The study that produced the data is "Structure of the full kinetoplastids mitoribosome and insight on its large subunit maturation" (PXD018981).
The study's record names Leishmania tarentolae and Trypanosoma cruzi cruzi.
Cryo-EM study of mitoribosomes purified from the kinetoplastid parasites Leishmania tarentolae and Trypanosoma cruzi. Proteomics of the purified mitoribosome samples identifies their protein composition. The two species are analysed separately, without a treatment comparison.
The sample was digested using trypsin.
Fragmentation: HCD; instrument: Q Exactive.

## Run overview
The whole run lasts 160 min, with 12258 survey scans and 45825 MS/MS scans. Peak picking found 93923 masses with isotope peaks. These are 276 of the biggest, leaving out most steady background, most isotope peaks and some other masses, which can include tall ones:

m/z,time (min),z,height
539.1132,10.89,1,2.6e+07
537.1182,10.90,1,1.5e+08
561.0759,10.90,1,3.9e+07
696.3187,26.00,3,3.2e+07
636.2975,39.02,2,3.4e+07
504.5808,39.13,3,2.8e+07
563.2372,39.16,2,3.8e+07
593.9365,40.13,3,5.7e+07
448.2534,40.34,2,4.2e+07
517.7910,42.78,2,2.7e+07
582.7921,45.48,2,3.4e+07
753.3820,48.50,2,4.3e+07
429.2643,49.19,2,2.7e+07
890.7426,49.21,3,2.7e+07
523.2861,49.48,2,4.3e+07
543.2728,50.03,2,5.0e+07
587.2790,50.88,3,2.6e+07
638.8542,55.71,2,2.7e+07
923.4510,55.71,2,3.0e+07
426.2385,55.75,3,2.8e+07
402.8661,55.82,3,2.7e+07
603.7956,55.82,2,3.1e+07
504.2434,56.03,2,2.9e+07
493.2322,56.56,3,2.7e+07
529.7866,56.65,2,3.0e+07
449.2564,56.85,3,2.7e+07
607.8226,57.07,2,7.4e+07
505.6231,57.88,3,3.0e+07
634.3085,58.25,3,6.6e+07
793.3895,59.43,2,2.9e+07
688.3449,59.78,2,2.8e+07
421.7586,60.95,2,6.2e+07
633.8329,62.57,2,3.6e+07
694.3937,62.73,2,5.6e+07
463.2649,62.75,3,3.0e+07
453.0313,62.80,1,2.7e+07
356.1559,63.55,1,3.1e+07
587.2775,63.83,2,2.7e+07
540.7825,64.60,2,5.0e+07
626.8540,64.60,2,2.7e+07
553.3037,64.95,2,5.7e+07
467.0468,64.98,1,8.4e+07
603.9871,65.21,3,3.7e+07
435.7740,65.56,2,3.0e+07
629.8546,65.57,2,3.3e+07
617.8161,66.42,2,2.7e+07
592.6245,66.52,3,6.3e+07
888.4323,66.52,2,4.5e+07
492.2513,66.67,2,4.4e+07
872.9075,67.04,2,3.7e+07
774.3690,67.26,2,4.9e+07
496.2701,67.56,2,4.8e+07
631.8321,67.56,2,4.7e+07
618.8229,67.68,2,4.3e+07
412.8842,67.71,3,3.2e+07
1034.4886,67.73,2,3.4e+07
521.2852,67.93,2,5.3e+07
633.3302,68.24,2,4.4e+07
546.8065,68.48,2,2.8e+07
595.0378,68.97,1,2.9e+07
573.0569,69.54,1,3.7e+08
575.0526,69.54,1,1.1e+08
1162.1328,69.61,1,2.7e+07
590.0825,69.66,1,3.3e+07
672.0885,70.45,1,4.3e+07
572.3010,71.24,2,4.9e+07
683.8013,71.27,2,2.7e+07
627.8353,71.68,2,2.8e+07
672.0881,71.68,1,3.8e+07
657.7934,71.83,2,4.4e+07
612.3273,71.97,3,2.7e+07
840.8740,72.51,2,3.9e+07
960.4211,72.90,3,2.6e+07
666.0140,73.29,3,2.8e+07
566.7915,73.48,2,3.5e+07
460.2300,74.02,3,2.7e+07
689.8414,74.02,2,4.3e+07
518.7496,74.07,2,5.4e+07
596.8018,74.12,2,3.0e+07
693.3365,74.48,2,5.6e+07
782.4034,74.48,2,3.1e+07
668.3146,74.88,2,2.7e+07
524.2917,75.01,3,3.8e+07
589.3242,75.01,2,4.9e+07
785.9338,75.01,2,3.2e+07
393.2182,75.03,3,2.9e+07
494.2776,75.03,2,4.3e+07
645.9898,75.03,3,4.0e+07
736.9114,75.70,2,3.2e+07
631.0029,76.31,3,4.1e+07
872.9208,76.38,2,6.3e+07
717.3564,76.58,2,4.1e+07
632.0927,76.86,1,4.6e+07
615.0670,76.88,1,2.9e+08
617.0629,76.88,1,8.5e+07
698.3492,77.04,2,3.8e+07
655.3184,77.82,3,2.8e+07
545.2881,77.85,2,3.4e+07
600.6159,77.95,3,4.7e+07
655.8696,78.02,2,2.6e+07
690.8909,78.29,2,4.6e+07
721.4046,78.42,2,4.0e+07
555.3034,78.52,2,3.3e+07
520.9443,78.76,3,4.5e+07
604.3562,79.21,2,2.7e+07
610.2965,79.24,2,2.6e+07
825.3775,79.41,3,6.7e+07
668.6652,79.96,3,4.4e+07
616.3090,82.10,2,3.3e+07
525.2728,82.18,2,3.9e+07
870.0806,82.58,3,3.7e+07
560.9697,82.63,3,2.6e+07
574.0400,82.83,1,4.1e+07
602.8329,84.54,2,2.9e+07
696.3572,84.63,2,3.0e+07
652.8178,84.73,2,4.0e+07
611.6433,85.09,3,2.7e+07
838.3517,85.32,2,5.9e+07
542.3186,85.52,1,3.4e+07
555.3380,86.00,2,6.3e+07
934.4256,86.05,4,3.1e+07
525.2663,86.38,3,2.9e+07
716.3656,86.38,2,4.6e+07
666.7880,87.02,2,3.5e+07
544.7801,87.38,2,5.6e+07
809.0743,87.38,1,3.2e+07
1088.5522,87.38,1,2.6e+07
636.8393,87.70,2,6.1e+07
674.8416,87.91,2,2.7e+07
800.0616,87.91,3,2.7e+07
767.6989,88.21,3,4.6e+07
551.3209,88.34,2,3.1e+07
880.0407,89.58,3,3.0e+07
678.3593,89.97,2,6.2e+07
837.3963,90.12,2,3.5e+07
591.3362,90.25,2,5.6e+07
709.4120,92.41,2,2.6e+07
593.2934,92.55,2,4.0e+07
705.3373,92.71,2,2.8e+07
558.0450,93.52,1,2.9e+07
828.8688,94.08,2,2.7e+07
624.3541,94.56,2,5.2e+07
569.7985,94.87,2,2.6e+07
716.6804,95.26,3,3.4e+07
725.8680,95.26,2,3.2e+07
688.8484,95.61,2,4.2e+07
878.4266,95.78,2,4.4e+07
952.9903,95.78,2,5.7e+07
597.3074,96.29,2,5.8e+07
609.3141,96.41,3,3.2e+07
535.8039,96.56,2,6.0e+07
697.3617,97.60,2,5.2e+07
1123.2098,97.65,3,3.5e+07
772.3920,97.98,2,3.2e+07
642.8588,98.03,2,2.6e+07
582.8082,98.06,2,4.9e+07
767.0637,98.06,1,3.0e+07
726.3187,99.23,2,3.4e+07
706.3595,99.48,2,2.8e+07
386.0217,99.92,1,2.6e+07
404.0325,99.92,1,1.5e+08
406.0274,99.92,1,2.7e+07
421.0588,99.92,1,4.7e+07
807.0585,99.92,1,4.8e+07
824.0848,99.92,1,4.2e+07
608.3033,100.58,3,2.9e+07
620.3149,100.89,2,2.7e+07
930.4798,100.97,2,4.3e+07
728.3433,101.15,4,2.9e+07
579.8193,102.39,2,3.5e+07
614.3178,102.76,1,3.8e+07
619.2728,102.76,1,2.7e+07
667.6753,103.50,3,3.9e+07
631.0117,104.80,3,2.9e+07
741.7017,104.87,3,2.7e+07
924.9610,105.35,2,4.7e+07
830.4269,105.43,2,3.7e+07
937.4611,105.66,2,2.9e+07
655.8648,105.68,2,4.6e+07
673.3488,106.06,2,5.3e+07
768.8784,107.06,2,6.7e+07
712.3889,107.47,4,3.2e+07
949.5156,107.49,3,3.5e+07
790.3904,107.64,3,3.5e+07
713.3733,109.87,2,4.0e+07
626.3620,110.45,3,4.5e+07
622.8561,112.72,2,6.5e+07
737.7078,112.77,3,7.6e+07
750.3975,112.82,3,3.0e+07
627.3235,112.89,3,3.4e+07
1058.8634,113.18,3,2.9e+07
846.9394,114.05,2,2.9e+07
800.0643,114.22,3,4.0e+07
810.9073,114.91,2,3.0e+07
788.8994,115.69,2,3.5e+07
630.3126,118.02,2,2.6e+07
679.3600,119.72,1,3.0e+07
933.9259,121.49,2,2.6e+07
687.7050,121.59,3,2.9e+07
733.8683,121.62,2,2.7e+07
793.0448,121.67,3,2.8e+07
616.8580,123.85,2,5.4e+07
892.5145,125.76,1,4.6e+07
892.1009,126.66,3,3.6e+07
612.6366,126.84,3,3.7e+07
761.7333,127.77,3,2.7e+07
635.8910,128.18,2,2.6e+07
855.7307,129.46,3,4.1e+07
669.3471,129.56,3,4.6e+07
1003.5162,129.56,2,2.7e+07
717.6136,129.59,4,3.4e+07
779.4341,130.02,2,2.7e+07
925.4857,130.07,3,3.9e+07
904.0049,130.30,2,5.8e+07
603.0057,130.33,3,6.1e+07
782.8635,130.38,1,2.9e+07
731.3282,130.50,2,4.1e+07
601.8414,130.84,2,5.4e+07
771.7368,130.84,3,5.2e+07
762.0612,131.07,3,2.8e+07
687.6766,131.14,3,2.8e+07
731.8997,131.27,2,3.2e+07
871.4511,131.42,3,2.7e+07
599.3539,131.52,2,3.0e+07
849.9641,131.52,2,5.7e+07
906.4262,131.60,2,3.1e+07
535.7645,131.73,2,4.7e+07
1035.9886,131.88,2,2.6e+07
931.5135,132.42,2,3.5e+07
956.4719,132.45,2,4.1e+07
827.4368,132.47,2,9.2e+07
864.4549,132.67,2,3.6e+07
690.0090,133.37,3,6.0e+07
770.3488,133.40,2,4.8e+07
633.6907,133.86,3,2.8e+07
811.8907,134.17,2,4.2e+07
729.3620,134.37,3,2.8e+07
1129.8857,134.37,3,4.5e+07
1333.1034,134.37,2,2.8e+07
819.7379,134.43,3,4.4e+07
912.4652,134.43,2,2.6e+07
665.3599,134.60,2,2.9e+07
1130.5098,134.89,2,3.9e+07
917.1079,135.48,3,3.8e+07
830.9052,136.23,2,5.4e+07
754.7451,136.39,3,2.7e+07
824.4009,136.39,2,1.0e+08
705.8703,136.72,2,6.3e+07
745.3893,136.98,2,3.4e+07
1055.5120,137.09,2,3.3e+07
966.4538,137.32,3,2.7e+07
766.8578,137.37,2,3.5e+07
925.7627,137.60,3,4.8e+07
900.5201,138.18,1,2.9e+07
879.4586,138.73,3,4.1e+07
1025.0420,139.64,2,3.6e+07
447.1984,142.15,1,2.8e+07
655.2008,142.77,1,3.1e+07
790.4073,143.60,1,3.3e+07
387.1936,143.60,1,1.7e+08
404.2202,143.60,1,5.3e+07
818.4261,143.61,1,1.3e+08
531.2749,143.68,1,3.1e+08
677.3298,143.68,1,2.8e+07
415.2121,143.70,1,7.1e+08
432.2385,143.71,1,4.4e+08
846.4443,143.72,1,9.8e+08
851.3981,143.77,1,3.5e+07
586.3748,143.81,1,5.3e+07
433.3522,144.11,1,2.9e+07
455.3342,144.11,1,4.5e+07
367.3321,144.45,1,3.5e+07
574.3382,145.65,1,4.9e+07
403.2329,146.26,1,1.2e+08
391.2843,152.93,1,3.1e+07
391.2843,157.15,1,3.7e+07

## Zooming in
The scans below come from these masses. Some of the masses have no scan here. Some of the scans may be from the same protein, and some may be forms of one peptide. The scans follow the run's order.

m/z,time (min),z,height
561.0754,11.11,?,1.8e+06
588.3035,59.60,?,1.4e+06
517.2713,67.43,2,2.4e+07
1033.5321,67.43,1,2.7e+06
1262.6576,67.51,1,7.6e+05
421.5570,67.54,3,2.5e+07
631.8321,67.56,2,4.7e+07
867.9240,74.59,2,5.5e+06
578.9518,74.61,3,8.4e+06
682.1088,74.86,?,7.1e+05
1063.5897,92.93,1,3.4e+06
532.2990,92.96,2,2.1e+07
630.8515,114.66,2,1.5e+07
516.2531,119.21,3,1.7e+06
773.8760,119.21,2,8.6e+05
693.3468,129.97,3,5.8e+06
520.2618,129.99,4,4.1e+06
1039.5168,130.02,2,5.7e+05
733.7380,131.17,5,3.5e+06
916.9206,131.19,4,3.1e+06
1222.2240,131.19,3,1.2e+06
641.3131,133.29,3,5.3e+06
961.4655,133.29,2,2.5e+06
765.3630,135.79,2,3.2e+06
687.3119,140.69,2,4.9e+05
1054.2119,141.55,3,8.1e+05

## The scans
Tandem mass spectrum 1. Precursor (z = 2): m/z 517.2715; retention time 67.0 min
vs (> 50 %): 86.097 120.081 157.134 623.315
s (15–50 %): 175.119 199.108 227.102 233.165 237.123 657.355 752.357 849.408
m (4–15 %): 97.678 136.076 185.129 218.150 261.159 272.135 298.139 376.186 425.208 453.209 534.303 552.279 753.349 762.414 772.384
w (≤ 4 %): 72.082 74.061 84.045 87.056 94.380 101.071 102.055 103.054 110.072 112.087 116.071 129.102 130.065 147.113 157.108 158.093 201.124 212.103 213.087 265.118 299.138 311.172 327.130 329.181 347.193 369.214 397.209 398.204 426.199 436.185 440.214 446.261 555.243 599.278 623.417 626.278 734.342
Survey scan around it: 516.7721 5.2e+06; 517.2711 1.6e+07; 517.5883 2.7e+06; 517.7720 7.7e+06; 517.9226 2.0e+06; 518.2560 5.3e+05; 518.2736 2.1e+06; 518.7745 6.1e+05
Potential peptides:
#1 AIPEAVYDR: 0.99
What each peak is: 72.082 (Imm-V) | 84.045 (Imm-E-H2O) | 86.097 (Imm-L/I) | 102.055 (Imm-E) | 112.087 (Imm-R-NH3) | 136.076 (Imm-Y) | 157.108 (y1-H2O) | 157.134 (a2) | 158.093 (y1-NH3) | 175.119 (y1) | 185.129 (b2) | 199.108 (internal-PE-CO) | 227.102 (internal-PE) | 272.135 (y2-H2O) | 298.139 (internal-PEA) | 397.209 (internal-PEAV) | 425.208 (y7++) | 436.185 (y3-NH3) | 453.209 (y3) | 552.279 (y4) | 623.315 (y5) | 734.342 (y6-H2O) | 752.357 (y6) | 849.408 (y7)
Probably co-isolated: FLDPNVEAK (2+), giving 147.113 (y1) | 218.150 (y2) | 261.159 (b2) | 347.193 (y3) | 376.186 (b3) | 446.261 (y4) | 657.355 (y6) | 772.384 (y7)

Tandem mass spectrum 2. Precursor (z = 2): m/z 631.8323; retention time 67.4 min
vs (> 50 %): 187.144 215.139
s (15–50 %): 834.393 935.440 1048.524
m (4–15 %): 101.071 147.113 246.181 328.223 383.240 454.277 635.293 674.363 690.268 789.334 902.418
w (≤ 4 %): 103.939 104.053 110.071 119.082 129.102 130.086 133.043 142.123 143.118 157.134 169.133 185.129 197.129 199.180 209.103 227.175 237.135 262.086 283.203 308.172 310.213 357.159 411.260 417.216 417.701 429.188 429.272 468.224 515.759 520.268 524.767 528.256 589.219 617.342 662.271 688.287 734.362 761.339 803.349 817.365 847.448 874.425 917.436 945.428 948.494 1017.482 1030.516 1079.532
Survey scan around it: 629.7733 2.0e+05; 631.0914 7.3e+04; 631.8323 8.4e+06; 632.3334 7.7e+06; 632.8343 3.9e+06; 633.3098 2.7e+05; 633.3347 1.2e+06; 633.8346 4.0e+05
Potential peptides:
#1 TLLTC(cam)GYAHVK: 0.99
What each peak is: 110.071 (Imm-H) | 129.102 (y1-H2O) | 130.086 (y1-NH3) | 133.043 (Imm-C(cam)) | 147.113 (y1) | 187.144 (a2) | 197.129 (b2-H2O) | 199.180 (internal-LL-CO) | 209.103 (internal-AH) | 215.139 (b2) | 227.175 (internal-LL) | 237.135 (internal-HV) | 246.181 (y2) | 262.086 (internal-TC(cam)) | 308.172 (internal-AHV) | 310.213 (b3-H2O) | 328.223 (b3) | 383.240 (y3) | 411.260 (b4-H2O) | 417.701 (y7++) | 429.188 (internal-GYAH) | 429.272 (b4) | 454.277 (y4) | 468.224 (y8++) | 515.759 (y9-H2O++) | 524.767 (y9++) | 617.342 (y5) | 674.363 (y6) | 817.365 (y7-NH3) | 834.393 (y7) | 917.436 (y8-H2O) | 935.440 (y8) | 1017.482 (b9) | 1030.516 (y9-H2O) | 1048.524 (y9)

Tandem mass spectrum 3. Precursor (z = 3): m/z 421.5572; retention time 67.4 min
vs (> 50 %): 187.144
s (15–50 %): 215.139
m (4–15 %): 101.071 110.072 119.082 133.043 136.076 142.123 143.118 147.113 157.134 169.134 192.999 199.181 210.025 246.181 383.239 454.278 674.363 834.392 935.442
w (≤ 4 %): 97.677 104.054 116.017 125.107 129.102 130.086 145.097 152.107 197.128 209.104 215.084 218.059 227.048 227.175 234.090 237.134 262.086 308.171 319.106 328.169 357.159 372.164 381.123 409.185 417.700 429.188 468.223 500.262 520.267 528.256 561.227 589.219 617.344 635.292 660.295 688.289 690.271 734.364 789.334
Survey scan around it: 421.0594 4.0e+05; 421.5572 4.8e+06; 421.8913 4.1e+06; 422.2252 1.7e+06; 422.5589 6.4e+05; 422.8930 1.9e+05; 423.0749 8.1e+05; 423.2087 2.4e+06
Same neutral mass as scan 2, at another charge and at about the same time. Recurring here: that scan's y3, y4, y5, y6, y7, y7++, y8 and y8++.
Potential peptides:
#1 TLLTC(cam)GYAHVK: 0.99
What each peak is: 110.072 (Imm-H) | 129.102 (y1-H2O) | 130.086 (y1-NH3) | 133.043 (Imm-C(cam)) | 136.076 (Imm-Y) | 147.113 (y1) | 187.144 (a2) | 197.128 (b2-H2O) | 199.181 (internal-LL-CO) | 209.104 (internal-AH) | 215.139 (b2) | 218.059 (internal-C(cam)G) | 227.175 (internal-LL) | 234.090 (internal-TC(cam)-CO) | 237.134 (internal-HV) | 246.181 (y2) | 262.086 (internal-TC(cam)) | 308.171 (internal-AHV) | 319.106 (internal-TC(cam)G) | 372.164 (internal-YAH) | 381.123 (internal-C(cam)GY) | 383.239 (y3) | 409.185 (y7-NH3++) | 417.700 (y7++) | 429.188 (internal-GYAH) | 454.278 (y4) | 468.223 (y8++) | 617.344 (y5) | 674.363 (y6) | 834.392 (y7) | 935.442 (y8)

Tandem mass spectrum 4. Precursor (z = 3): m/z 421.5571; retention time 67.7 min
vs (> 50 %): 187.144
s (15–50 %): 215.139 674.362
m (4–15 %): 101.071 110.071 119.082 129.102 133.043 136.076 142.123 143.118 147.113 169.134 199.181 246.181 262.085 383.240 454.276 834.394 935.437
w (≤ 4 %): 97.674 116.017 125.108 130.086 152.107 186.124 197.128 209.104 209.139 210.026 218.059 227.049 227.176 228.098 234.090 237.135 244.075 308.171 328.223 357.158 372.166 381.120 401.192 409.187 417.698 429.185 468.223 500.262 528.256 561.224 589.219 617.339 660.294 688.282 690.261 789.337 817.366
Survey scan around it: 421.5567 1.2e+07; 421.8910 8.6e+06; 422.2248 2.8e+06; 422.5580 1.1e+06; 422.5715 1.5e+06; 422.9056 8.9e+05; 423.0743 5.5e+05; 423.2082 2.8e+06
The same precursor as scan 3 and at about the same time. Shared peaks include scan 3's y3, y4, y5, y6, y7, y7++, y8 and y8++.
Potential peptides:
#1 TLLTC(cam)GYAHVK: 0.99
What each peak is: 110.071 (Imm-H) | 129.102 (y1-H2O) | 130.086 (y1-NH3) | 133.043 (Imm-C(cam)) | 136.076 (Imm-Y) | 147.113 (y1) | 187.144 (a2) | 197.128 (b2-H2O) | 199.181 (internal-LL-CO) | 209.104 (internal-AH) | 209.139 (internal-HV-CO) | 215.139 (b2) | 218.059 (internal-C(cam)G) | 227.176 (internal-LL) | 234.090 (internal-TC(cam)-CO) | 237.135 (internal-HV) | 244.075 (internal-TC(cam)-H2O) | 246.181 (y2) | 262.085 (internal-TC(cam)) | 308.171 (internal-AHV) | 328.223 (b3) | 372.166 (internal-YAH) | 381.120 (internal-C(cam)GY) | 383.240 (y3) | 409.187 (y7-NH3++) | 417.698 (y7++) | 429.185 (internal-GYAH) | 454.276 (y4) | 468.223 (y8++) | 617.339 (y5) | 674.362 (y6) | 817.366 (y7-NH3) | 834.394 (y7) | 935.437 (y8)

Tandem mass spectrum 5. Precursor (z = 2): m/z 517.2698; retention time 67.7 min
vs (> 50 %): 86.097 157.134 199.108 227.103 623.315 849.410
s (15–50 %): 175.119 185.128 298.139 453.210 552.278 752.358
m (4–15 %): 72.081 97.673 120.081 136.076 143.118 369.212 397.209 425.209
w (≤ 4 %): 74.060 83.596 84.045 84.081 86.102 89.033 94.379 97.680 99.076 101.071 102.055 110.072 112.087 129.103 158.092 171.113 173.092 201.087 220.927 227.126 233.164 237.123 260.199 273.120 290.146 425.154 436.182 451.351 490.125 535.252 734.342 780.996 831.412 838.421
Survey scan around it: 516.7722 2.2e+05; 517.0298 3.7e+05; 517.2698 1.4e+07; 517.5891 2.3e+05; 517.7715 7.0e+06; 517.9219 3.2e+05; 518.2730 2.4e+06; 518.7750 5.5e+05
Same precursor as scan 1. The peaks in common include that scan's b2, y1, y3, y4, y5, y6, y7 and y7++.
Potential peptides:
#1 AIPEAVYDR: 0.99
What each peak is: 72.081 (Imm-V) | 84.045 (Imm-E-H2O) | 86.097 (Imm-L/I) | 102.055 (Imm-E) | 112.087 (Imm-R-NH3) | 136.076 (Imm-Y) | 143.118 (internal-AV-CO) | 157.134 (a2) | 158.092 (y1-NH3) | 171.113 (internal-AV) | 173.092 (internal-EA-CO) | 175.119 (y1) | 185.128 (b2) | 199.108 (internal-PE-CO) | 201.087 (internal-EA) | 227.103 (internal-PE) | 273.120 (y2-NH3) | 290.146 (y2) | 298.139 (internal-PEA) | 397.209 (internal-PEAV) | 425.209 (y7++) | 436.182 (y3-NH3) | 453.210 (y3) | 535.252 (y4-NH3) | 552.278 (y4) | 623.315 (y5) | 734.342 (y6-H2O) | 752.358 (y6) | 849.410 (y7)

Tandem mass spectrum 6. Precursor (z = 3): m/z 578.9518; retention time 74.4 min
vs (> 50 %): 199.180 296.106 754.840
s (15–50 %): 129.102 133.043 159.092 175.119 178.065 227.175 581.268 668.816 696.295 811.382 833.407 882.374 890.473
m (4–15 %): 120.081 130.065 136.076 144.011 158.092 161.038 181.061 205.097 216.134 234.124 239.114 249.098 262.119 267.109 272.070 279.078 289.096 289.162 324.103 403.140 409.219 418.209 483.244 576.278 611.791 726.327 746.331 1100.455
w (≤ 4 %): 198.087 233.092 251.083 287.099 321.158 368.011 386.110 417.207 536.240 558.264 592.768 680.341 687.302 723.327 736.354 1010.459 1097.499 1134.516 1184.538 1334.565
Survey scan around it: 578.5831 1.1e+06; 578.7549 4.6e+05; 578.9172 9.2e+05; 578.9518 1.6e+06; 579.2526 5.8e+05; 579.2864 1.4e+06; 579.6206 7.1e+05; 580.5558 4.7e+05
Potential peptides:
#1 LLGDNAGEERAAEAYR: 0.99
What each peak is: 136.076 (Imm-Y) | 158.092 (y1-NH3) | 175.119 (y1) | 199.180 (a2) | 227.175 (b2) | 287.099 (internal-GDN) | 321.158 (y2-NH3) | 409.219 (y3) | 483.244 (y8++) | 576.278 (y10++) | 611.791 (y11++) | 668.816 (y12++) | 680.341 (y6) | 726.327 (y13++) | 746.331 (y14-NH3++) | 754.840 (y14++) | 811.382 (y15++) | 1134.516 (y10-NH3)
Probably co-isolated: C(cam)QNFSSKWDYENR (3+), giving 289.096 (b2) | 289.162 (y2) | 403.140 (b3) | 581.268 (y4) | 696.295 (y5) | 882.374 (y6) | 1097.499 (y8) | 1184.538 (y9)

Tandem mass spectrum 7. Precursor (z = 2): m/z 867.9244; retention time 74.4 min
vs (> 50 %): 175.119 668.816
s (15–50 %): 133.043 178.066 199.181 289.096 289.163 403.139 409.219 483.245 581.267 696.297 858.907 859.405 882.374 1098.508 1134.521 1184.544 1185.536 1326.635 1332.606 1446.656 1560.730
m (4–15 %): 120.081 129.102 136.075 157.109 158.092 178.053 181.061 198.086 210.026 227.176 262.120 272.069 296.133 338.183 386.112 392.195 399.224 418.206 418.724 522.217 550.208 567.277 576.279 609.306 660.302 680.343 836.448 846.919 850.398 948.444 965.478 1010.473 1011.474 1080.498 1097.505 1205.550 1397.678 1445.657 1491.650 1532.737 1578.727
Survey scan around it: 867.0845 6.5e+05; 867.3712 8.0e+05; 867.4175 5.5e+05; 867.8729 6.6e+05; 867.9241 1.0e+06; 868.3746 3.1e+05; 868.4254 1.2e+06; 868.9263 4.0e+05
Same neutral mass as scan 6, in a different charge state and at about the same time. Recurring here: scan 6's b2, y1, y3, y6, y8++, y10++ and y12++.
Potential peptides:
#1 LLGDNAGEERAAEAYR: 0.99
What each peak is: 136.075 (Imm-Y) | 157.109 (y1-H2O) | 158.092 (y1-NH3) | 175.119 (y1) | 199.181 (a2) | 227.176 (b2) | 338.183 (y2) | 392.195 (y3-NH3) | 399.224 (b4) | 409.219 (y3) | 483.245 (y8++) | 567.277 (b6-NH3) | 576.279 (y10++) | 609.306 (y5) | 660.302 (y12-NH3++) | 668.816 (y12++) | 680.343 (y6) | 836.448 (y7) | 858.907 (p-H2O++) | 859.405 (p-NH3++) | 882.374 (b9-NH3) | 948.444 (y8-NH3) | 965.478 (y8) | 1134.521 (y10-NH3) | 1205.550 (y11-NH3) | 1326.635 (b13) | 1397.678 (b14) | 1491.650 (y14-NH3) | 1532.737 (a15) | 1560.730 (b15)
Probably co-isolated: C(cam)QNFSSKWDYENR (2+), giving 289.096 (b2) | 289.163 (y2) | 403.139 (b3) | 418.206 (y3) | 550.208 (b4) | 581.267 (y4) | 696.297 (y5) | 1010.473 (y7) | 1097.505 (y8)

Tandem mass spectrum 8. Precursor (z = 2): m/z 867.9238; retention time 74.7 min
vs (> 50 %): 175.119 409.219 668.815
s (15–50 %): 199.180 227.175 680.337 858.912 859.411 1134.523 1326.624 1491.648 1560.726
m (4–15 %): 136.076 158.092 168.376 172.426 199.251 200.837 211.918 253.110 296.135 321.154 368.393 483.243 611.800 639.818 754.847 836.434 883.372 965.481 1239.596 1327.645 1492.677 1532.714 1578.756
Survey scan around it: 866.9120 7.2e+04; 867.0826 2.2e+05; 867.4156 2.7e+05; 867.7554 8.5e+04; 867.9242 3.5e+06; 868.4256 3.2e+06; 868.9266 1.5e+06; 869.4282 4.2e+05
The same neutral mass as scan 6, at another charge and at about the same time. Shared peaks include scan 6's b2, y1, y3, y6, y8++, y11++, y12++ and y14++.
Potential peptides:
#1 LLGDNAGEERAAEAYR: 0.99
What each peak is: 136.076 (Imm-Y) | 158.092 (y1-NH3) | 175.119 (y1) | 199.180 (a2) | 227.175 (b2) | 321.154 (y2-NH3) | 409.219 (y3) | 483.243 (y8++) | 611.800 (y11++) | 668.815 (y12++) | 680.337 (y6) | 754.847 (y14++) | 836.434 (y7) | 858.912 (p-H2O++) | 859.411 (p-NH3++) | 965.481 (y8) | 1134.523 (y10-NH3) | 1326.624 (b13) | 1491.648 (y14-NH3) | 1560.726 (b15)

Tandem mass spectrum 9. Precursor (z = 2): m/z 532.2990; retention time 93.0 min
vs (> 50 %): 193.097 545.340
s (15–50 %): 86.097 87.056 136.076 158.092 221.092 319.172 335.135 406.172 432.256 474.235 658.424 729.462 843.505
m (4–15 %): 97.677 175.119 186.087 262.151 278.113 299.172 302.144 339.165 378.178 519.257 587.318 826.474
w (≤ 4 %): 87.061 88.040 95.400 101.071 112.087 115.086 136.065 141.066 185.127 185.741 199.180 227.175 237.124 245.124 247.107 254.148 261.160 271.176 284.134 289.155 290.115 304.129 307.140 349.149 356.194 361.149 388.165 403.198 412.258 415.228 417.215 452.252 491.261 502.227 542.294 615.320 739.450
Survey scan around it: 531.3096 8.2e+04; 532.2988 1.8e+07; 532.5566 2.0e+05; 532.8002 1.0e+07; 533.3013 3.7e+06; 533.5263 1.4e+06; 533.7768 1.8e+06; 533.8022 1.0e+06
Potential peptides:
#1 GYNALLLGSR: 0.99
What each peak is: 86.097 (Imm-L/I) | 87.056 (Imm-N) | 112.087 (Imm-R-NH3) | 136.076 (Imm-Y) | 158.092 (y1-NH3) | 175.119 (y1) | 185.127 (internal-AL) | 186.087 (internal-NA) | 193.097 (a2) | 199.180 (internal-LL-CO) | 221.092 (b2) | 227.175 (internal-LL) | 245.124 (y2-NH3) | 262.151 (y2) | 278.113 (internal-YN) | 299.172 (internal-NAL) | 302.144 (y3-NH3) | 307.140 (a3) | 319.172 (y3) | 335.135 (b3) | 349.149 (internal-YNA) | 378.178 (a4) | 388.165 (b4-H2O) | 406.172 (b4) | 412.258 (internal-NALL) | 415.228 (y4-NH3) | 432.256 (y4) | 491.261 (a5) | 502.227 (b5-NH3) | 519.257 (b5) | 545.340 (y5) | 615.320 (b6-NH3) | 658.424 (y6) | 729.462 (y7) | 826.474 (y8-NH3) | 843.505 (y8)

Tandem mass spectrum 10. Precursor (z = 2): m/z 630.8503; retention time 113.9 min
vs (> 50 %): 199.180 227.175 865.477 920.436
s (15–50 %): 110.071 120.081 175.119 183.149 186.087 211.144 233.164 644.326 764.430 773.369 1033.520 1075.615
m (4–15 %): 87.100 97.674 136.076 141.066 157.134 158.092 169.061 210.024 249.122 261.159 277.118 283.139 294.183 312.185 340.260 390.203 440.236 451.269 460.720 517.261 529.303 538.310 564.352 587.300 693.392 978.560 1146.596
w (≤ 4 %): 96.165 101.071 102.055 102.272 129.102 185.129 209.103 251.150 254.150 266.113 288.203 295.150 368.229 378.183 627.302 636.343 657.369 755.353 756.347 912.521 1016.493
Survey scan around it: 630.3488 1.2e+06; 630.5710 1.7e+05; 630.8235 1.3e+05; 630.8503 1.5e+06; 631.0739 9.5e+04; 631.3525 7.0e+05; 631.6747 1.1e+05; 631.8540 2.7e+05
Potential peptides:
#1 ANPLTAELYLR: 0.99
What each peak is: 102.055 (Imm-E) | 136.076 (Imm-Y) | 158.092 (a2) | 169.061 (b2-NH3) | 175.119 (y1) | 186.087 (b2) | 266.113 (b3-NH3) | 283.139 (b3) | 288.203 (y2) | 451.269 (y3) | 529.303 (y9-H2O++) | 538.310 (y9++) | 564.352 (y4) | 693.392 (y5) | 764.430 (y6) | 865.477 (y7) | 978.560 (y8) | 1075.615 (y9)
Probably co-isolated: LLLFEGFQHR (2+), giving 227.175 (b2) | 340.260 (b3) | 440.236 (y3) | 644.326 (y5) | 773.369 (y6) | 920.436 (y7) | 1033.520 (y8)

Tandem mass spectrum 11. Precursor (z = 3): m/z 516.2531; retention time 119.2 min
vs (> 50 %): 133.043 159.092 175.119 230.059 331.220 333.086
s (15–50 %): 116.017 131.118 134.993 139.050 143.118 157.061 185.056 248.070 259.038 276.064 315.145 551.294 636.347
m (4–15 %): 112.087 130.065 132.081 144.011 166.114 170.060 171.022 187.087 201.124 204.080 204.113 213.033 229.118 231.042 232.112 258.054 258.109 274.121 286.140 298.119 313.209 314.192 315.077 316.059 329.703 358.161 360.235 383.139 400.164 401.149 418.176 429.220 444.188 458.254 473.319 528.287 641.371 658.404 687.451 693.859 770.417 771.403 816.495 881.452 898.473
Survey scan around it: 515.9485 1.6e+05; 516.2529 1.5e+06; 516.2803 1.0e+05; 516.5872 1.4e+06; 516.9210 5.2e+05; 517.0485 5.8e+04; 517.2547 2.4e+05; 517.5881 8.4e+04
Potential peptides:
#1 C(cam)DGLWQELVDRR: 0.99
What each peak is: 112.087 (Imm-R-NH3) | 133.043 (a1) | 159.092 (Imm-W) | 166.114 (y2++) | 175.119 (y1) | 248.070 (a2) | 258.054 (b2-H2O) | 258.109 (internal-QE) | 276.064 (b2) | 286.140 (internal-DGL) | 313.209 (y2-H2O) | 314.192 (y2-NH3) | 315.077 (b3-H2O) | 315.145 (internal-WQ) | 329.703 (y5++) | 331.220 (y2) | 333.086 (b3) | 429.220 (y3-NH3) | 444.188 (internal-WQE) | 458.254 (y7++) | 528.287 (y4-NH3) | 551.294 (y8++) | 636.347 (y10++) | 641.371 (y5-NH3) | 658.404 (y5) | 693.859 (y11++) | 770.417 (y6-NH3) | 898.473 (y7-NH3)

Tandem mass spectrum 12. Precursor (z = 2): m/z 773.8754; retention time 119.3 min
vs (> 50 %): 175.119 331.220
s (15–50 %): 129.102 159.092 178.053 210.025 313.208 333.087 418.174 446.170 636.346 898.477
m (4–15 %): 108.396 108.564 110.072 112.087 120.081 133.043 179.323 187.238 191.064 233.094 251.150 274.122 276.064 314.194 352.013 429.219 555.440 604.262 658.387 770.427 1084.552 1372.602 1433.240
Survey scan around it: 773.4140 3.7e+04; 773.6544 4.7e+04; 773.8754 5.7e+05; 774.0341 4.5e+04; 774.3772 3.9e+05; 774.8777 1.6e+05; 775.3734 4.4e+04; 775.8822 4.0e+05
Same neutral mass as scan 11, in a different charge state and at about the same time. Recurring here: scan 11's b2, b3, y1, y2 and y10++.
Potential peptides:
#1 C(cam)DGLWQELVDRR: 0.99
What each peak is: 112.087 (Imm-R-NH3) | 133.043 (a1) | 159.092 (Imm-W) | 175.119 (y1) | 276.064 (b2) | 313.208 (y2-H2O) | 314.194 (y2-NH3) | 331.220 (y2) | 333.087 (b3) | 418.174 (a4) | 429.219 (y3-NH3) | 446.170 (b4) | 636.346 (y10++) | 898.477 (y7-NH3) | 1084.552 (y8-NH3)

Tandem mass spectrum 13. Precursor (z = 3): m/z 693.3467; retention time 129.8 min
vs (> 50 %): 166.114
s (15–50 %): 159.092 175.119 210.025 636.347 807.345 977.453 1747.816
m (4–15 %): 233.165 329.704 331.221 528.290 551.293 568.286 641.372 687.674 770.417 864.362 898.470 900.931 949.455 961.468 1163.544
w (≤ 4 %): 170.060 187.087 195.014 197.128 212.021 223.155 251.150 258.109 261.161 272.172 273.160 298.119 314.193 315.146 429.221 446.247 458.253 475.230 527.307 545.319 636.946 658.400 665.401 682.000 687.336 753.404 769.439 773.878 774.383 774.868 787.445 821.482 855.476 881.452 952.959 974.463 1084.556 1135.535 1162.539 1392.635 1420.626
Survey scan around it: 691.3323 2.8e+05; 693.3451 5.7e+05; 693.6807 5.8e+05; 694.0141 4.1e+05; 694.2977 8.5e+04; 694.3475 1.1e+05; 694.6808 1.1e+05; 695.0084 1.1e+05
Compared with scan 11, this peptide measures about 531.28 Da heavier. Shared peaks include scan 11's y1, y2, y2++, y5, y5++, y7++, y8++ and y10++. Moved by the same mass: scan 11's b2 to 807.345 (b6 here), b3 to 864.362 (b7 here).
Potential peptides:
#1 LFDRC(cam)DGLWQELVDRR: 0.99
What each peak is: 159.092 (Imm-W) | 166.114 (y2++) | 175.119 (y1) | 233.165 (a2) | 258.109 (internal-QE) | 261.161 (b2) | 273.160 (y4++) | 314.193 (y2-NH3) | 315.146 (internal-WQ) | 329.704 (y5++) | 331.221 (y2) | 429.221 (y3-NH3) | 446.247 (y3) | 458.253 (y7++) | 527.307 (y4-H2O) | 528.290 (y4-NH3) | 545.319 (y4) | 551.293 (y8++) | 568.286 (y13+++) | 636.347 (y10++) | 641.372 (y5-NH3) | 658.400 (y5) | 687.336 (p-H2O+++) | 687.674 (p-NH3+++) | 769.439 (y6-H2O) | 770.417 (y6-NH3) | 773.878 (y12++) | 774.383 (y12++ isotope) | 787.445 (y6) | 807.345 (b6) | 864.362 (b7) | 898.470 (y7-NH3) | 900.931 (y14-NH3++) | 949.455 (a8) | 974.463 (y15-NH3++) | 977.453 (b8) | 1084.556 (y8-NH3) | 1135.535 (a9) | 1163.544 (b9) | 1392.635 (a11) | 1420.626 (b11) | 1747.816 (b14)

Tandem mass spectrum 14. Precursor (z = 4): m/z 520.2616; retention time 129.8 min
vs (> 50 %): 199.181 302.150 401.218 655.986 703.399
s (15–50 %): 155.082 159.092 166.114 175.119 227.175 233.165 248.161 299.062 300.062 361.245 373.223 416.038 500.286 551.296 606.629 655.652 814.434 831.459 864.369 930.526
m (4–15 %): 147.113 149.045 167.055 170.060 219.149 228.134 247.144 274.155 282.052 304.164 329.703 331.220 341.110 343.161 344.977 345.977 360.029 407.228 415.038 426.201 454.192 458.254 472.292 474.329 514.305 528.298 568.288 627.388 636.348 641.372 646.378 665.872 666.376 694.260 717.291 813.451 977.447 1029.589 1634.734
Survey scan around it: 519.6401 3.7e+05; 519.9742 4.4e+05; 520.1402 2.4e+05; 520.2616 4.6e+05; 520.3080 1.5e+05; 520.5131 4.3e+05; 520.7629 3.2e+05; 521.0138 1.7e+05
Same neutral mass as scan 13, in a different charge state and at about the same time. Recurring here: scan 13's y1, y2, y2++, y5++, y7++, y8++, y10++ and y13+++.
Potential peptides:
#1 LFDRC(cam)DGLWQELVDRR: 0.99
What each peak is: 159.092 (Imm-W) | 166.114 (y2++) | 175.119 (y1) | 233.165 (a2) | 329.703 (y5++) | 331.220 (y2) | 458.254 (y7++) | 551.296 (y8++) | 568.288 (y13+++) | 606.629 (y14+++) | 636.348 (y10++) | 641.372 (y5-NH3) | 655.652 (y15+++) | 655.986 (y15+++ isotope) | 864.369 (b7) | 977.447 (b8)

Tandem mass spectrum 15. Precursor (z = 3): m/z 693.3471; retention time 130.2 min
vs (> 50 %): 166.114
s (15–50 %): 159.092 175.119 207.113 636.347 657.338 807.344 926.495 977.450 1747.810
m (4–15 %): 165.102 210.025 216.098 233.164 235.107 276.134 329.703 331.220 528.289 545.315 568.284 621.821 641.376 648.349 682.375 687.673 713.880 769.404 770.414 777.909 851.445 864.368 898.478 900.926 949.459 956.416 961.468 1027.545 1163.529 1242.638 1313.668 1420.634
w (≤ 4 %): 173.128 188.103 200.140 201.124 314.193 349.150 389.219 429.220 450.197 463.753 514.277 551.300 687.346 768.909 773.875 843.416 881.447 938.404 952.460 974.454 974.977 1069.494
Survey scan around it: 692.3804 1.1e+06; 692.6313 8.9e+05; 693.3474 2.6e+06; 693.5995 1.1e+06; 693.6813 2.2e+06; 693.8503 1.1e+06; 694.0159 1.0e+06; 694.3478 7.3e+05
Same precursor as scan 13 and at about the same time. The peaks in common include scan 13's y1, y2, y2++, y4, y5++, y10++, y12++ and y13+++.
Potential peptides:
#1 LFDRC(cam)DGLWQELVDRR: 0.99
What each peak is: 159.092 (Imm-W) | 166.114 (y2++) | 175.119 (y1) | 233.164 (a2) | 314.193 (y2-NH3) | 329.703 (y5++) | 331.220 (y2) | 429.220 (y3-NH3) | 514.277 (b4-H2O) | 528.289 (y4-NH3) | 545.315 (y4) | 568.284 (y13+++) | 636.347 (y10++) | 641.376 (y5-NH3) | 687.346 (p-H2O+++) | 687.673 (p-NH3+++) | 770.414 (y6-NH3) | 773.875 (y12++) | 807.344 (b6) | 843.416 (y13-NH3++) | 864.368 (b7) | 898.478 (y7-NH3) | 900.926 (y14-NH3++) | 949.459 (a8) | 952.460 (b15++) | 974.454 (y15-NH3++) | 977.450 (b8) | 1163.529 (b9) | 1420.634 (b11) | 1747.810 (b14)

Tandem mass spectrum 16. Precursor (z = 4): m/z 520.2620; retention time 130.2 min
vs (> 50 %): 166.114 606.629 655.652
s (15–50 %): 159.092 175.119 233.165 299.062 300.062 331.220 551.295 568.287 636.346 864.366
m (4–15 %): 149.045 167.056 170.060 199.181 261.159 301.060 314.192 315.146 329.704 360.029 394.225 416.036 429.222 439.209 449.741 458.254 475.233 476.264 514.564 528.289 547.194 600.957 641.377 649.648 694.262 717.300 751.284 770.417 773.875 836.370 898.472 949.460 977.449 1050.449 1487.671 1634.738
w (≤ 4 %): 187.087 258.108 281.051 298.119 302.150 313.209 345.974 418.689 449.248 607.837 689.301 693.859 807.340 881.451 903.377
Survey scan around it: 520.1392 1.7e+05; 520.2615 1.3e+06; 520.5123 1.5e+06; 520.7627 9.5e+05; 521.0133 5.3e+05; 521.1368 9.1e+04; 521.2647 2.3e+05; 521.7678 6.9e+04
The same neutral mass as scan 15, in a different charge state and at about the same time. Shared peaks include scan 15's b8, y1, y2, y2++, y5++, y10++, y12++ and y13+++.
Potential peptides:
#1 LFDRC(cam)DGLWQELVDRR: 0.99
What each peak is: 159.092 (Imm-W) | 166.114 (y2++) | 175.119 (y1) | 233.165 (a2) | 258.108 (internal-QE) | 261.159 (b2) | 313.209 (y2-H2O) | 314.192 (y2-NH3) | 315.146 (internal-WQ) | 329.704 (y5++) | 331.220 (y2) | 394.225 (y6++) | 429.222 (y3-NH3) | 449.248 (y7-H2O++) | 449.741 (y7-NH3++) | 458.254 (y7++) | 528.289 (y4-NH3) | 547.194 (internal-DRC(cam)D) | 551.295 (y8++) | 568.287 (y13+++) | 606.629 (y14+++) | 607.837 (y9++) | 636.346 (y10++) | 641.377 (y5-NH3) | 655.652 (y15+++) | 693.859 (y11++) | 770.417 (y6-NH3) | 773.875 (y12++) | 807.340 (b6) | 836.370 (a7) | 864.366 (b7) | 898.472 (y7-NH3) | 949.460 (a8) | 977.449 (b8)

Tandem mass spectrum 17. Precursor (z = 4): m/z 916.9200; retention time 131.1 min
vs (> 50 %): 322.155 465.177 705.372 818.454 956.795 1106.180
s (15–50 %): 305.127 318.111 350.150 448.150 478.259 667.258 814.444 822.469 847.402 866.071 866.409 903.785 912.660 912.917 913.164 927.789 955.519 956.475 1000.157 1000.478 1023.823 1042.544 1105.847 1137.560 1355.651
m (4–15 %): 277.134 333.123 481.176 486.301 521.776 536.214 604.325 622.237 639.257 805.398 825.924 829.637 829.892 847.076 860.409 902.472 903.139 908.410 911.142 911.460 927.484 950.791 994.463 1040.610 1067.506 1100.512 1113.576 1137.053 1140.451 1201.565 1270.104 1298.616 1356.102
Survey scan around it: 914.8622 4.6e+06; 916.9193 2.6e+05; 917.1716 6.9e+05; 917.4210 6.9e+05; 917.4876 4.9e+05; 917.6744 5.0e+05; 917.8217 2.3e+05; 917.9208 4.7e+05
Potential peptides:
#1 WYDMAMSALGHEC(cam)GGLRPESTMAASHLTNALMR: 0.99
What each peak is: 318.111 (internal-DMA) | 322.155 (a2) | 350.150 (b2) | 465.177 (b3) | 478.259 (y8++) | 481.176 (internal-YDMA) | 521.776 (y9++) | 604.325 (y5) | 639.257 (a5) | 667.258 (b5) | 705.372 (y6) | 818.454 (y7) | 829.637 (y31++++) | 829.892 (y31++++ isotope) | 847.076 (y23+++) | 866.071 (y24+++) | 866.409 (y24+++ isotope) | 903.785 (y25+++) | 912.660 (p-NH3++++) | 912.917 (p-NH3++++ isotope) | 913.164 (p-NH3++++ 2nd isotope) | 955.519 (y8) | 956.475 (y27+++) | 1000.157 (y28+++) | 1023.823 (y29+++) | 1042.544 (y9) | 1067.506 (y30+++) | 1105.847 (y31+++) | 1106.180 (y31+++ isotope) | 1113.576 (y10) | 1137.053 (y21++) | 1137.560 (y21++ isotope) | 1201.565 (y22++) | 1270.104 (y23++) | 1298.616 (y24++)

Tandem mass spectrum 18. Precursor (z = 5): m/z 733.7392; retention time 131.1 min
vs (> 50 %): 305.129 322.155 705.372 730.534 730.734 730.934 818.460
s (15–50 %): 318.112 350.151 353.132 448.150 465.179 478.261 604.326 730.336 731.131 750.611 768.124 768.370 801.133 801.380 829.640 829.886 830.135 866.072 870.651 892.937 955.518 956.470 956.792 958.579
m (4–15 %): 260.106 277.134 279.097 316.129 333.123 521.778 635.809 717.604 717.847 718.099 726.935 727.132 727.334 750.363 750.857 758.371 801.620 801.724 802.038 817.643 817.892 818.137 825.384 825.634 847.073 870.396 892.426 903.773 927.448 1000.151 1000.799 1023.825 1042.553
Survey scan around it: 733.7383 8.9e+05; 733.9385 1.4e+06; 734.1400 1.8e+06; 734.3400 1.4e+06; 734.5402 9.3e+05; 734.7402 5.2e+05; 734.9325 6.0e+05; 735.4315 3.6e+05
Same neutral mass as scan 17, at another charge and at about the same time. Shared peaks include that scan's y9, y9++, y23+++, y24+++, y25+++, y27+++, y28+++ and y29+++.
Potential peptides:
#1 WYDMAMSALGHEC(cam)GGLRPESTMAASHLTNALMR: 0.99
What each peak is: 318.112 (internal-DMA) | 322.155 (a2) | 350.151 (b2) | 465.179 (b3) | 478.261 (y8++) | 521.778 (y9++) | 604.326 (y5) | 705.372 (y6) | 730.336 (p-NH3^5) | 730.534 (p-NH3^5 isotope) | 730.734 (p-NH3^5 2nd isotope) | 730.934 (p-NH3^5 3rd isotope) | 758.371 (y21+++) | 801.380 (y22+++) | 818.460 (y7) | 847.073 (y23+++) | 866.072 (y24+++) | 903.773 (y25+++) | 927.448 (y26+++) | 955.518 (y8) | 956.470 (y27+++) | 1000.151 (y28+++) | 1023.825 (y29+++) | 1042.553 (y9)

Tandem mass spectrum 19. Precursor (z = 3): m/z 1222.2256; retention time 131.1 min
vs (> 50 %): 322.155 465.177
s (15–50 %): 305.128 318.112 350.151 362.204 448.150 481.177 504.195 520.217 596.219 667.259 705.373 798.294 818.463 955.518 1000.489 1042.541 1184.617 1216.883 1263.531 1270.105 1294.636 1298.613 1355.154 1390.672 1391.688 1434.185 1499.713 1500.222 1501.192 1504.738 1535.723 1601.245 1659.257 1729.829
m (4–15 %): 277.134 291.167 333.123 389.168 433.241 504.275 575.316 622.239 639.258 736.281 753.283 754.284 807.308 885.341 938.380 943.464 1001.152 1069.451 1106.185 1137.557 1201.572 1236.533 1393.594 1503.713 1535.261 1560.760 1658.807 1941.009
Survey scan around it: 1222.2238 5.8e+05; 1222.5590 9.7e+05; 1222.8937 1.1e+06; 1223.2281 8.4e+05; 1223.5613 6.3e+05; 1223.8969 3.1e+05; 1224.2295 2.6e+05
Same neutral mass as scan 17, at another charge and at about the same time. Recurring here: scan 17's b5, y6, y7, y8, y9, y22++, y23++ and y24++.
Potential peptides:
#1 WYDMAMSALGHEC(cam)GGLRPESTMAASHLTNALMR: 0.99
What each peak is: 318.112 (internal-DMA) | 322.155 (a2) | 350.151 (b2) | 465.177 (b3) | 481.177 (internal-YDMA) | 596.219 (b4) | 639.258 (a5) | 667.259 (b5) | 705.373 (y6) | 798.294 (b6) | 818.463 (y7) | 885.341 (b7) | 943.464 (y17++) | 955.518 (y8) | 1042.541 (y9) | 1069.451 (b9) | 1184.617 (y11) | 1201.572 (y22++) | 1263.531 (b11) | 1270.105 (y23++) | 1298.613 (y24++) | 1355.154 (y25++) | 1390.672 (y26++) | 1434.185 (y27++) | 1499.713 (y28++) | 1500.222 (y28++ isotope) | 1729.829 (y16)

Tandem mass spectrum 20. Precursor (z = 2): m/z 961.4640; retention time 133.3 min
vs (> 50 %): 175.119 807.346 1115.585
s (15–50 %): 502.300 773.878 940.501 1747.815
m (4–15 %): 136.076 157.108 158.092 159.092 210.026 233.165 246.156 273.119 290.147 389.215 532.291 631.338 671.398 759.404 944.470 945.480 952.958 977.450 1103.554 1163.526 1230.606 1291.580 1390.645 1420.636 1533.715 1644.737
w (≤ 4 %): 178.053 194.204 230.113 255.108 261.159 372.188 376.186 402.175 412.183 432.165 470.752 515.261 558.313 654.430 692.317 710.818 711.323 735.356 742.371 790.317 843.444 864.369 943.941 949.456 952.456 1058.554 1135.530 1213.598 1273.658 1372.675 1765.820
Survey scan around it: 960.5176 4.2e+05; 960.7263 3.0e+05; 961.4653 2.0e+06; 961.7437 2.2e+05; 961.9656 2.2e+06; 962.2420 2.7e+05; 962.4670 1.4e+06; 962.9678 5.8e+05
Against scan 14, this peptide measures about 156.10 Da lighter. Shared peaks include scan 14's b7, b8 and y1.
Potential peptides:
#1 LFDRC(cam)DGLWQELVDR: 0.99
What each peak is: 157.108 (y1-H2O) | 158.092 (y1-NH3) | 159.092 (Imm-W) | 175.119 (y1) | 233.165 (a2) | 261.159 (b2) | 273.119 (y2-NH3) | 290.147 (y2) | 372.188 (y3-NH3) | 376.186 (b3) | 389.215 (y3) | 432.165 (internal-DRC(cam)) | 502.300 (y4) | 515.261 (b4-NH3) | 532.291 (b4) | 631.338 (y5) | 692.317 (b5) | 710.818 (b11++) | 711.323 (b11++ isotope) | 742.371 (y6-NH3) | 759.404 (y6) | 773.878 (y12++) | 790.317 (b6-NH3) | 807.346 (b6) | 864.369 (b7) | 945.480 (y7) | 949.456 (a8) | 952.456 (p-H2O++) | 952.958 (p-NH3++) | 977.450 (b8) | 1058.554 (y8) | 1115.585 (y9) | 1135.530 (a9) | 1163.526 (b9) | 1213.598 (y10-NH3) | 1230.606 (y10) | 1291.580 (b10) | 1390.645 (y11) | 1420.636 (b11) | 1533.715 (b12) | 1644.737 (y13-NH3) | 1747.815 (b14)

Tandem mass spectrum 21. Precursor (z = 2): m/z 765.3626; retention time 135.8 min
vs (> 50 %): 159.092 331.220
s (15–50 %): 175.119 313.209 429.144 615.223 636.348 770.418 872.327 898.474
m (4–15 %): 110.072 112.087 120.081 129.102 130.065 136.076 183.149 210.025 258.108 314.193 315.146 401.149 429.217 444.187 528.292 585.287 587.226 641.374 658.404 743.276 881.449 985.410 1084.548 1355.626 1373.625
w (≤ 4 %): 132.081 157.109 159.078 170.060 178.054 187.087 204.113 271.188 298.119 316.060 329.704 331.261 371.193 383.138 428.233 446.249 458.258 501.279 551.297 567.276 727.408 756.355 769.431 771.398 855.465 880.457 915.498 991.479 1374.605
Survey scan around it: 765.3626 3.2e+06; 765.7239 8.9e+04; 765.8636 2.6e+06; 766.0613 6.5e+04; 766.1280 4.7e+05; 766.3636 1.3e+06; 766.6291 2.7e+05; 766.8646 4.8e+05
Compared with scan 12, this peptide measures about 17.03 Da lighter. The peaks in common include scan 12's y1, y2 and y10++. Shifted by that mass: scan 12's b3 to 316.060, b4 to 429.144.
Potential peptides:
#1 C(pyrocam)DGLWQELVDRR: 0.75
What each peak is: 112.087 (Imm-R-NH3) | 157.109 (y1-H2O) | 159.092 (Imm-W) | 175.119 (y1) | 258.108 (internal-QE) | 313.209 (y2-H2O) | 314.193 (y2-NH3) | 315.146 (internal-WQ) | 316.060 (b3) | 331.220 (y2) | 371.193 (internal-QEL) | 401.149 (a4) | 428.233 (y3-H2O) | 429.144 (b4) | 429.217 (y3-NH3) | 444.187 (internal-WQE) | 446.249 (y3) | 458.258 (y7++) | 528.292 (y4-NH3) | 551.297 (y8++) | 587.226 (a5) | 615.223 (b5) | 636.348 (y10++) | 641.374 (y5-NH3) | 658.404 (y5) | 743.276 (b6) | 756.355 (p-H2O++) | 769.431 (y6-H2O) | 770.418 (y6-NH3) | 872.327 (b7) | 898.474 (y7-NH3) | 915.498 (y7) | 985.410 (b8) | 1084.548 (y8-NH3)

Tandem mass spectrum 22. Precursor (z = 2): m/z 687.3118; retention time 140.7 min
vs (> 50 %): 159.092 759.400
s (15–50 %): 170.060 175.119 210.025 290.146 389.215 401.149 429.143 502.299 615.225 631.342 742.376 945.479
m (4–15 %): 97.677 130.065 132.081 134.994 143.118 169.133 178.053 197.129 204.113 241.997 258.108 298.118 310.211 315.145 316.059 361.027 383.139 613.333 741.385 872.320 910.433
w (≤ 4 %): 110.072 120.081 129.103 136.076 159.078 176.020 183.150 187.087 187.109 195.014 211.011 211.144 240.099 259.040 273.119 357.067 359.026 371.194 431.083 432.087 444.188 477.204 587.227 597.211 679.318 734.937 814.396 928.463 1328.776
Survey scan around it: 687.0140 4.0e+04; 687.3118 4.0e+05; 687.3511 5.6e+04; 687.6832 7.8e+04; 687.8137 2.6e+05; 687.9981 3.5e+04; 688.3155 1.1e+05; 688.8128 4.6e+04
Against scan 20, the neutral mass is about 548.30 Da lighter. Recurring here: that scan's y1, y2, y3, y4, y5, y6 and y7. Shifted by that mass: that scan's b6 to 259.040 (b2 here), b7 to 316.059 (b3 here), b8 to 429.143 (b4 here), b9 to 615.225 (b5 here), b11 to 872.320 (b7 here).
Potential peptides:
#1 C(pyrocam)DGLWQELVDR: 0.75
What each peak is: 159.092 (Imm-W) | 175.119 (y1) | 240.099 (internal-QE-H2O) | 258.108 (internal-QE) | 259.040 (b2) | 273.119 (y2-NH3) | 290.146 (y2) | 315.145 (internal-WQ) | 316.059 (b3) | 371.194 (y6-H2O++) | 389.215 (y3) | 401.149 (a4) | 429.143 (b4) | 444.188 (internal-WQE) | 502.299 (y4) | 587.227 (a5) | 597.211 (b5-H2O) | 613.333 (y5-H2O) | 615.225 (b5) | 631.342 (y5) | 741.385 (y6-H2O) | 742.376 (y6-NH3) | 759.400 (y6) | 872.320 (b7) | 945.479 (y7)

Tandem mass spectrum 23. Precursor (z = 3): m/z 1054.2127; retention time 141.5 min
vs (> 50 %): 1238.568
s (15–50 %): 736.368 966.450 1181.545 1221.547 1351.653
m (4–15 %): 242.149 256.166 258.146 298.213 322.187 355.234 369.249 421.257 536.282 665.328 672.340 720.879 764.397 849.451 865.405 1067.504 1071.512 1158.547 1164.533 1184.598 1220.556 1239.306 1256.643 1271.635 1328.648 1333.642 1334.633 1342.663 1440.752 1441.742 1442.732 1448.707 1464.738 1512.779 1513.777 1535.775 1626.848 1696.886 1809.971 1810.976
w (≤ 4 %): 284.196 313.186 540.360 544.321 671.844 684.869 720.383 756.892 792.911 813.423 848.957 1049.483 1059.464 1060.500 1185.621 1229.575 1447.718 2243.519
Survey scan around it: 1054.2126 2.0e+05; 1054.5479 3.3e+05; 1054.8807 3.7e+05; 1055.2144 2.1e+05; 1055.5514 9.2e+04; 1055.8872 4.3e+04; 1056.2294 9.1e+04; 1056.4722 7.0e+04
Potential peptides:
#1 GISPTASTYDHVVLALALIGNTTEAEDVFR: 0.99
What each peak is: 256.166 (internal-ALA) | 258.146 (b3) | 284.196 (internal-VLA) | 298.213 (internal-LAL) | 322.187 (y2) | 355.234 (internal-ALIG) | 369.249 (internal-LALA) | 421.257 (y3) | 536.282 (y4) | 665.328 (y5) | 736.368 (y6) | 756.892 (b15++) | 813.423 (b16++) | 848.957 (b17++) | 849.451 (b17++ isotope) | 865.405 (y7) | 966.450 (y8) | 1049.483 (y9-H2O) | 1067.504 (y9) | 1164.533 (y10-NH3) | 1181.545 (y10) | 1220.556 (y11-H2O) | 1221.547 (y11-NH3) | 1229.575 (b12) | 1238.568 (y11) | 1328.648 (b13) | 1333.642 (y12-H2O) | 1334.633 (y12-NH3) | 1351.653 (y12) | 1441.742 (b14) | 1447.718 (y13-NH3) | 1464.738 (y13) | 1512.779 (b15) | 1513.777 (b15 isotope) | 1535.775 (y14) | 1696.886 (b17) | 1809.971 (b18) | 1810.976 (b18 isotope)

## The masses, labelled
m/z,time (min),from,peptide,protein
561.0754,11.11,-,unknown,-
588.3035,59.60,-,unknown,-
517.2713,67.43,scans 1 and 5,AIPEAVYDR,Pentacotripeptide-repeat region of PRORP domain-containing protein (A0A640KL19)
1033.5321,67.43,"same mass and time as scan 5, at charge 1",AIPEAVYDR,Pentacotripeptide-repeat region of PRORP domain-containing protein (A0A640KL19)
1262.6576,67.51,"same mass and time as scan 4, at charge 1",TLLTC(cam)GYAHVK,Pentacotripeptide-repeat region of PRORP domain-containing protein (A0A640KL19)
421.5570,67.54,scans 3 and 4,TLLTC(cam)GYAHVK,Pentacotripeptide-repeat region of PRORP domain-containing protein (A0A640KL19)
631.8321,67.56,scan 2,TLLTC(cam)GYAHVK,Pentacotripeptide-repeat region of PRORP domain-containing protein (A0A640KL19)
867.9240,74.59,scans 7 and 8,LLGDNAGEERAAEAYR,Pentacotripeptide-repeat region of PRORP domain-containing protein (A0A640KL19)
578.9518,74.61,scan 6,LLGDNAGEERAAEAYR,Pentacotripeptide-repeat region of PRORP domain-containing protein (A0A640KL19)
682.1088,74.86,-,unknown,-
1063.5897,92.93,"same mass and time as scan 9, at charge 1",GYNALLLGSR,Pentacotripeptide-repeat region of PRORP domain-containing protein (A0A640KL19)
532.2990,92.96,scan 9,GYNALLLGSR,Pentacotripeptide-repeat region of PRORP domain-containing protein (A0A640KL19)
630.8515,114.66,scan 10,ANPLTAELYLR,Pentacotripeptide-repeat region of PRORP domain-containing protein (A0A640KL19)
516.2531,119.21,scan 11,C(cam)DGLWQELVDRR,Pentacotripeptide-repeat region of PRORP domain-containing protein (A0A640KL19)
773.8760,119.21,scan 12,C(cam)DGLWQELVDRR,Pentacotripeptide-repeat region of PRORP domain-containing protein (A0A640KL19)
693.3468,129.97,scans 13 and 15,LFDRC(cam)DGLWQELVDRR,Pentacotripeptide-repeat region of PRORP domain-containing protein (A0A640KL19)
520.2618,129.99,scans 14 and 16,LFDRC(cam)DGLWQELVDRR,Pentacotripeptide-repeat region of PRORP domain-containing protein (A0A640KL19)
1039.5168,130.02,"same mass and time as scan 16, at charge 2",LFDRC(cam)DGLWQELVDRR,Pentacotripeptide-repeat region of PRORP domain-containing protein (A0A640KL19)
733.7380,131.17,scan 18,WYDMAMSALGHEC(cam)GGLRPESTMAASHLTNALMR,Pentacotripeptide-repeat region of PRORP domain-containing protein (A0A640KL19)
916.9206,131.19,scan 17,WYDMAMSALGHEC(cam)GGLRPESTMAASHLTNALMR,Pentacotripeptide-repeat region of PRORP domain-containing protein (A0A640KL19)
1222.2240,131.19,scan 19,WYDMAMSALGHEC(cam)GGLRPESTMAASHLTNALMR,Pentacotripeptide-repeat region of PRORP domain-containing protein (A0A640KL19)
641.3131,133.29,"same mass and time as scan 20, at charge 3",LFDRC(cam)DGLWQELVDR,Pentacotripeptide-repeat region of PRORP domain-containing protein (A0A640KL19)
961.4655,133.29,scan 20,LFDRC(cam)DGLWQELVDR,Pentacotripeptide-repeat region of PRORP domain-containing protein (A0A640KL19)
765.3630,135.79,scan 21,C(pyrocam)DGLWQELVDRR (uncertain),"Pentacotripeptide-repeat region of PRORP domain-containing protein (A0A640KL19), if the peptide is right"
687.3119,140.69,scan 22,C(pyrocam)DGLWQELVDR (uncertain),"Pentacotripeptide-repeat region of PRORP domain-containing protein (A0A640KL19), if the peptide is right"
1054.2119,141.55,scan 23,GISPTASTYDHVVLALALIGNTTEAEDVFR,Pentacotripeptide-repeat region of PRORP domain-containing protein (A0A640KL19)

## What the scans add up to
- Scans 1, 2, 3, 4, 5, 6, 7, 8, 9, 10, 11, 12, 13, 14, 15, 16, 17, 18, 19, 20 and 23: 10 peptides of Pentacotripeptide-repeat region of PRORP domain-containing protein (LtaPh_2904451, A0A640KL19). These scans cover residues 153-221, 226-255, 269-278, 282-297 and 301-311 of its 564 residues. Scans 21 and 22 may belong here too.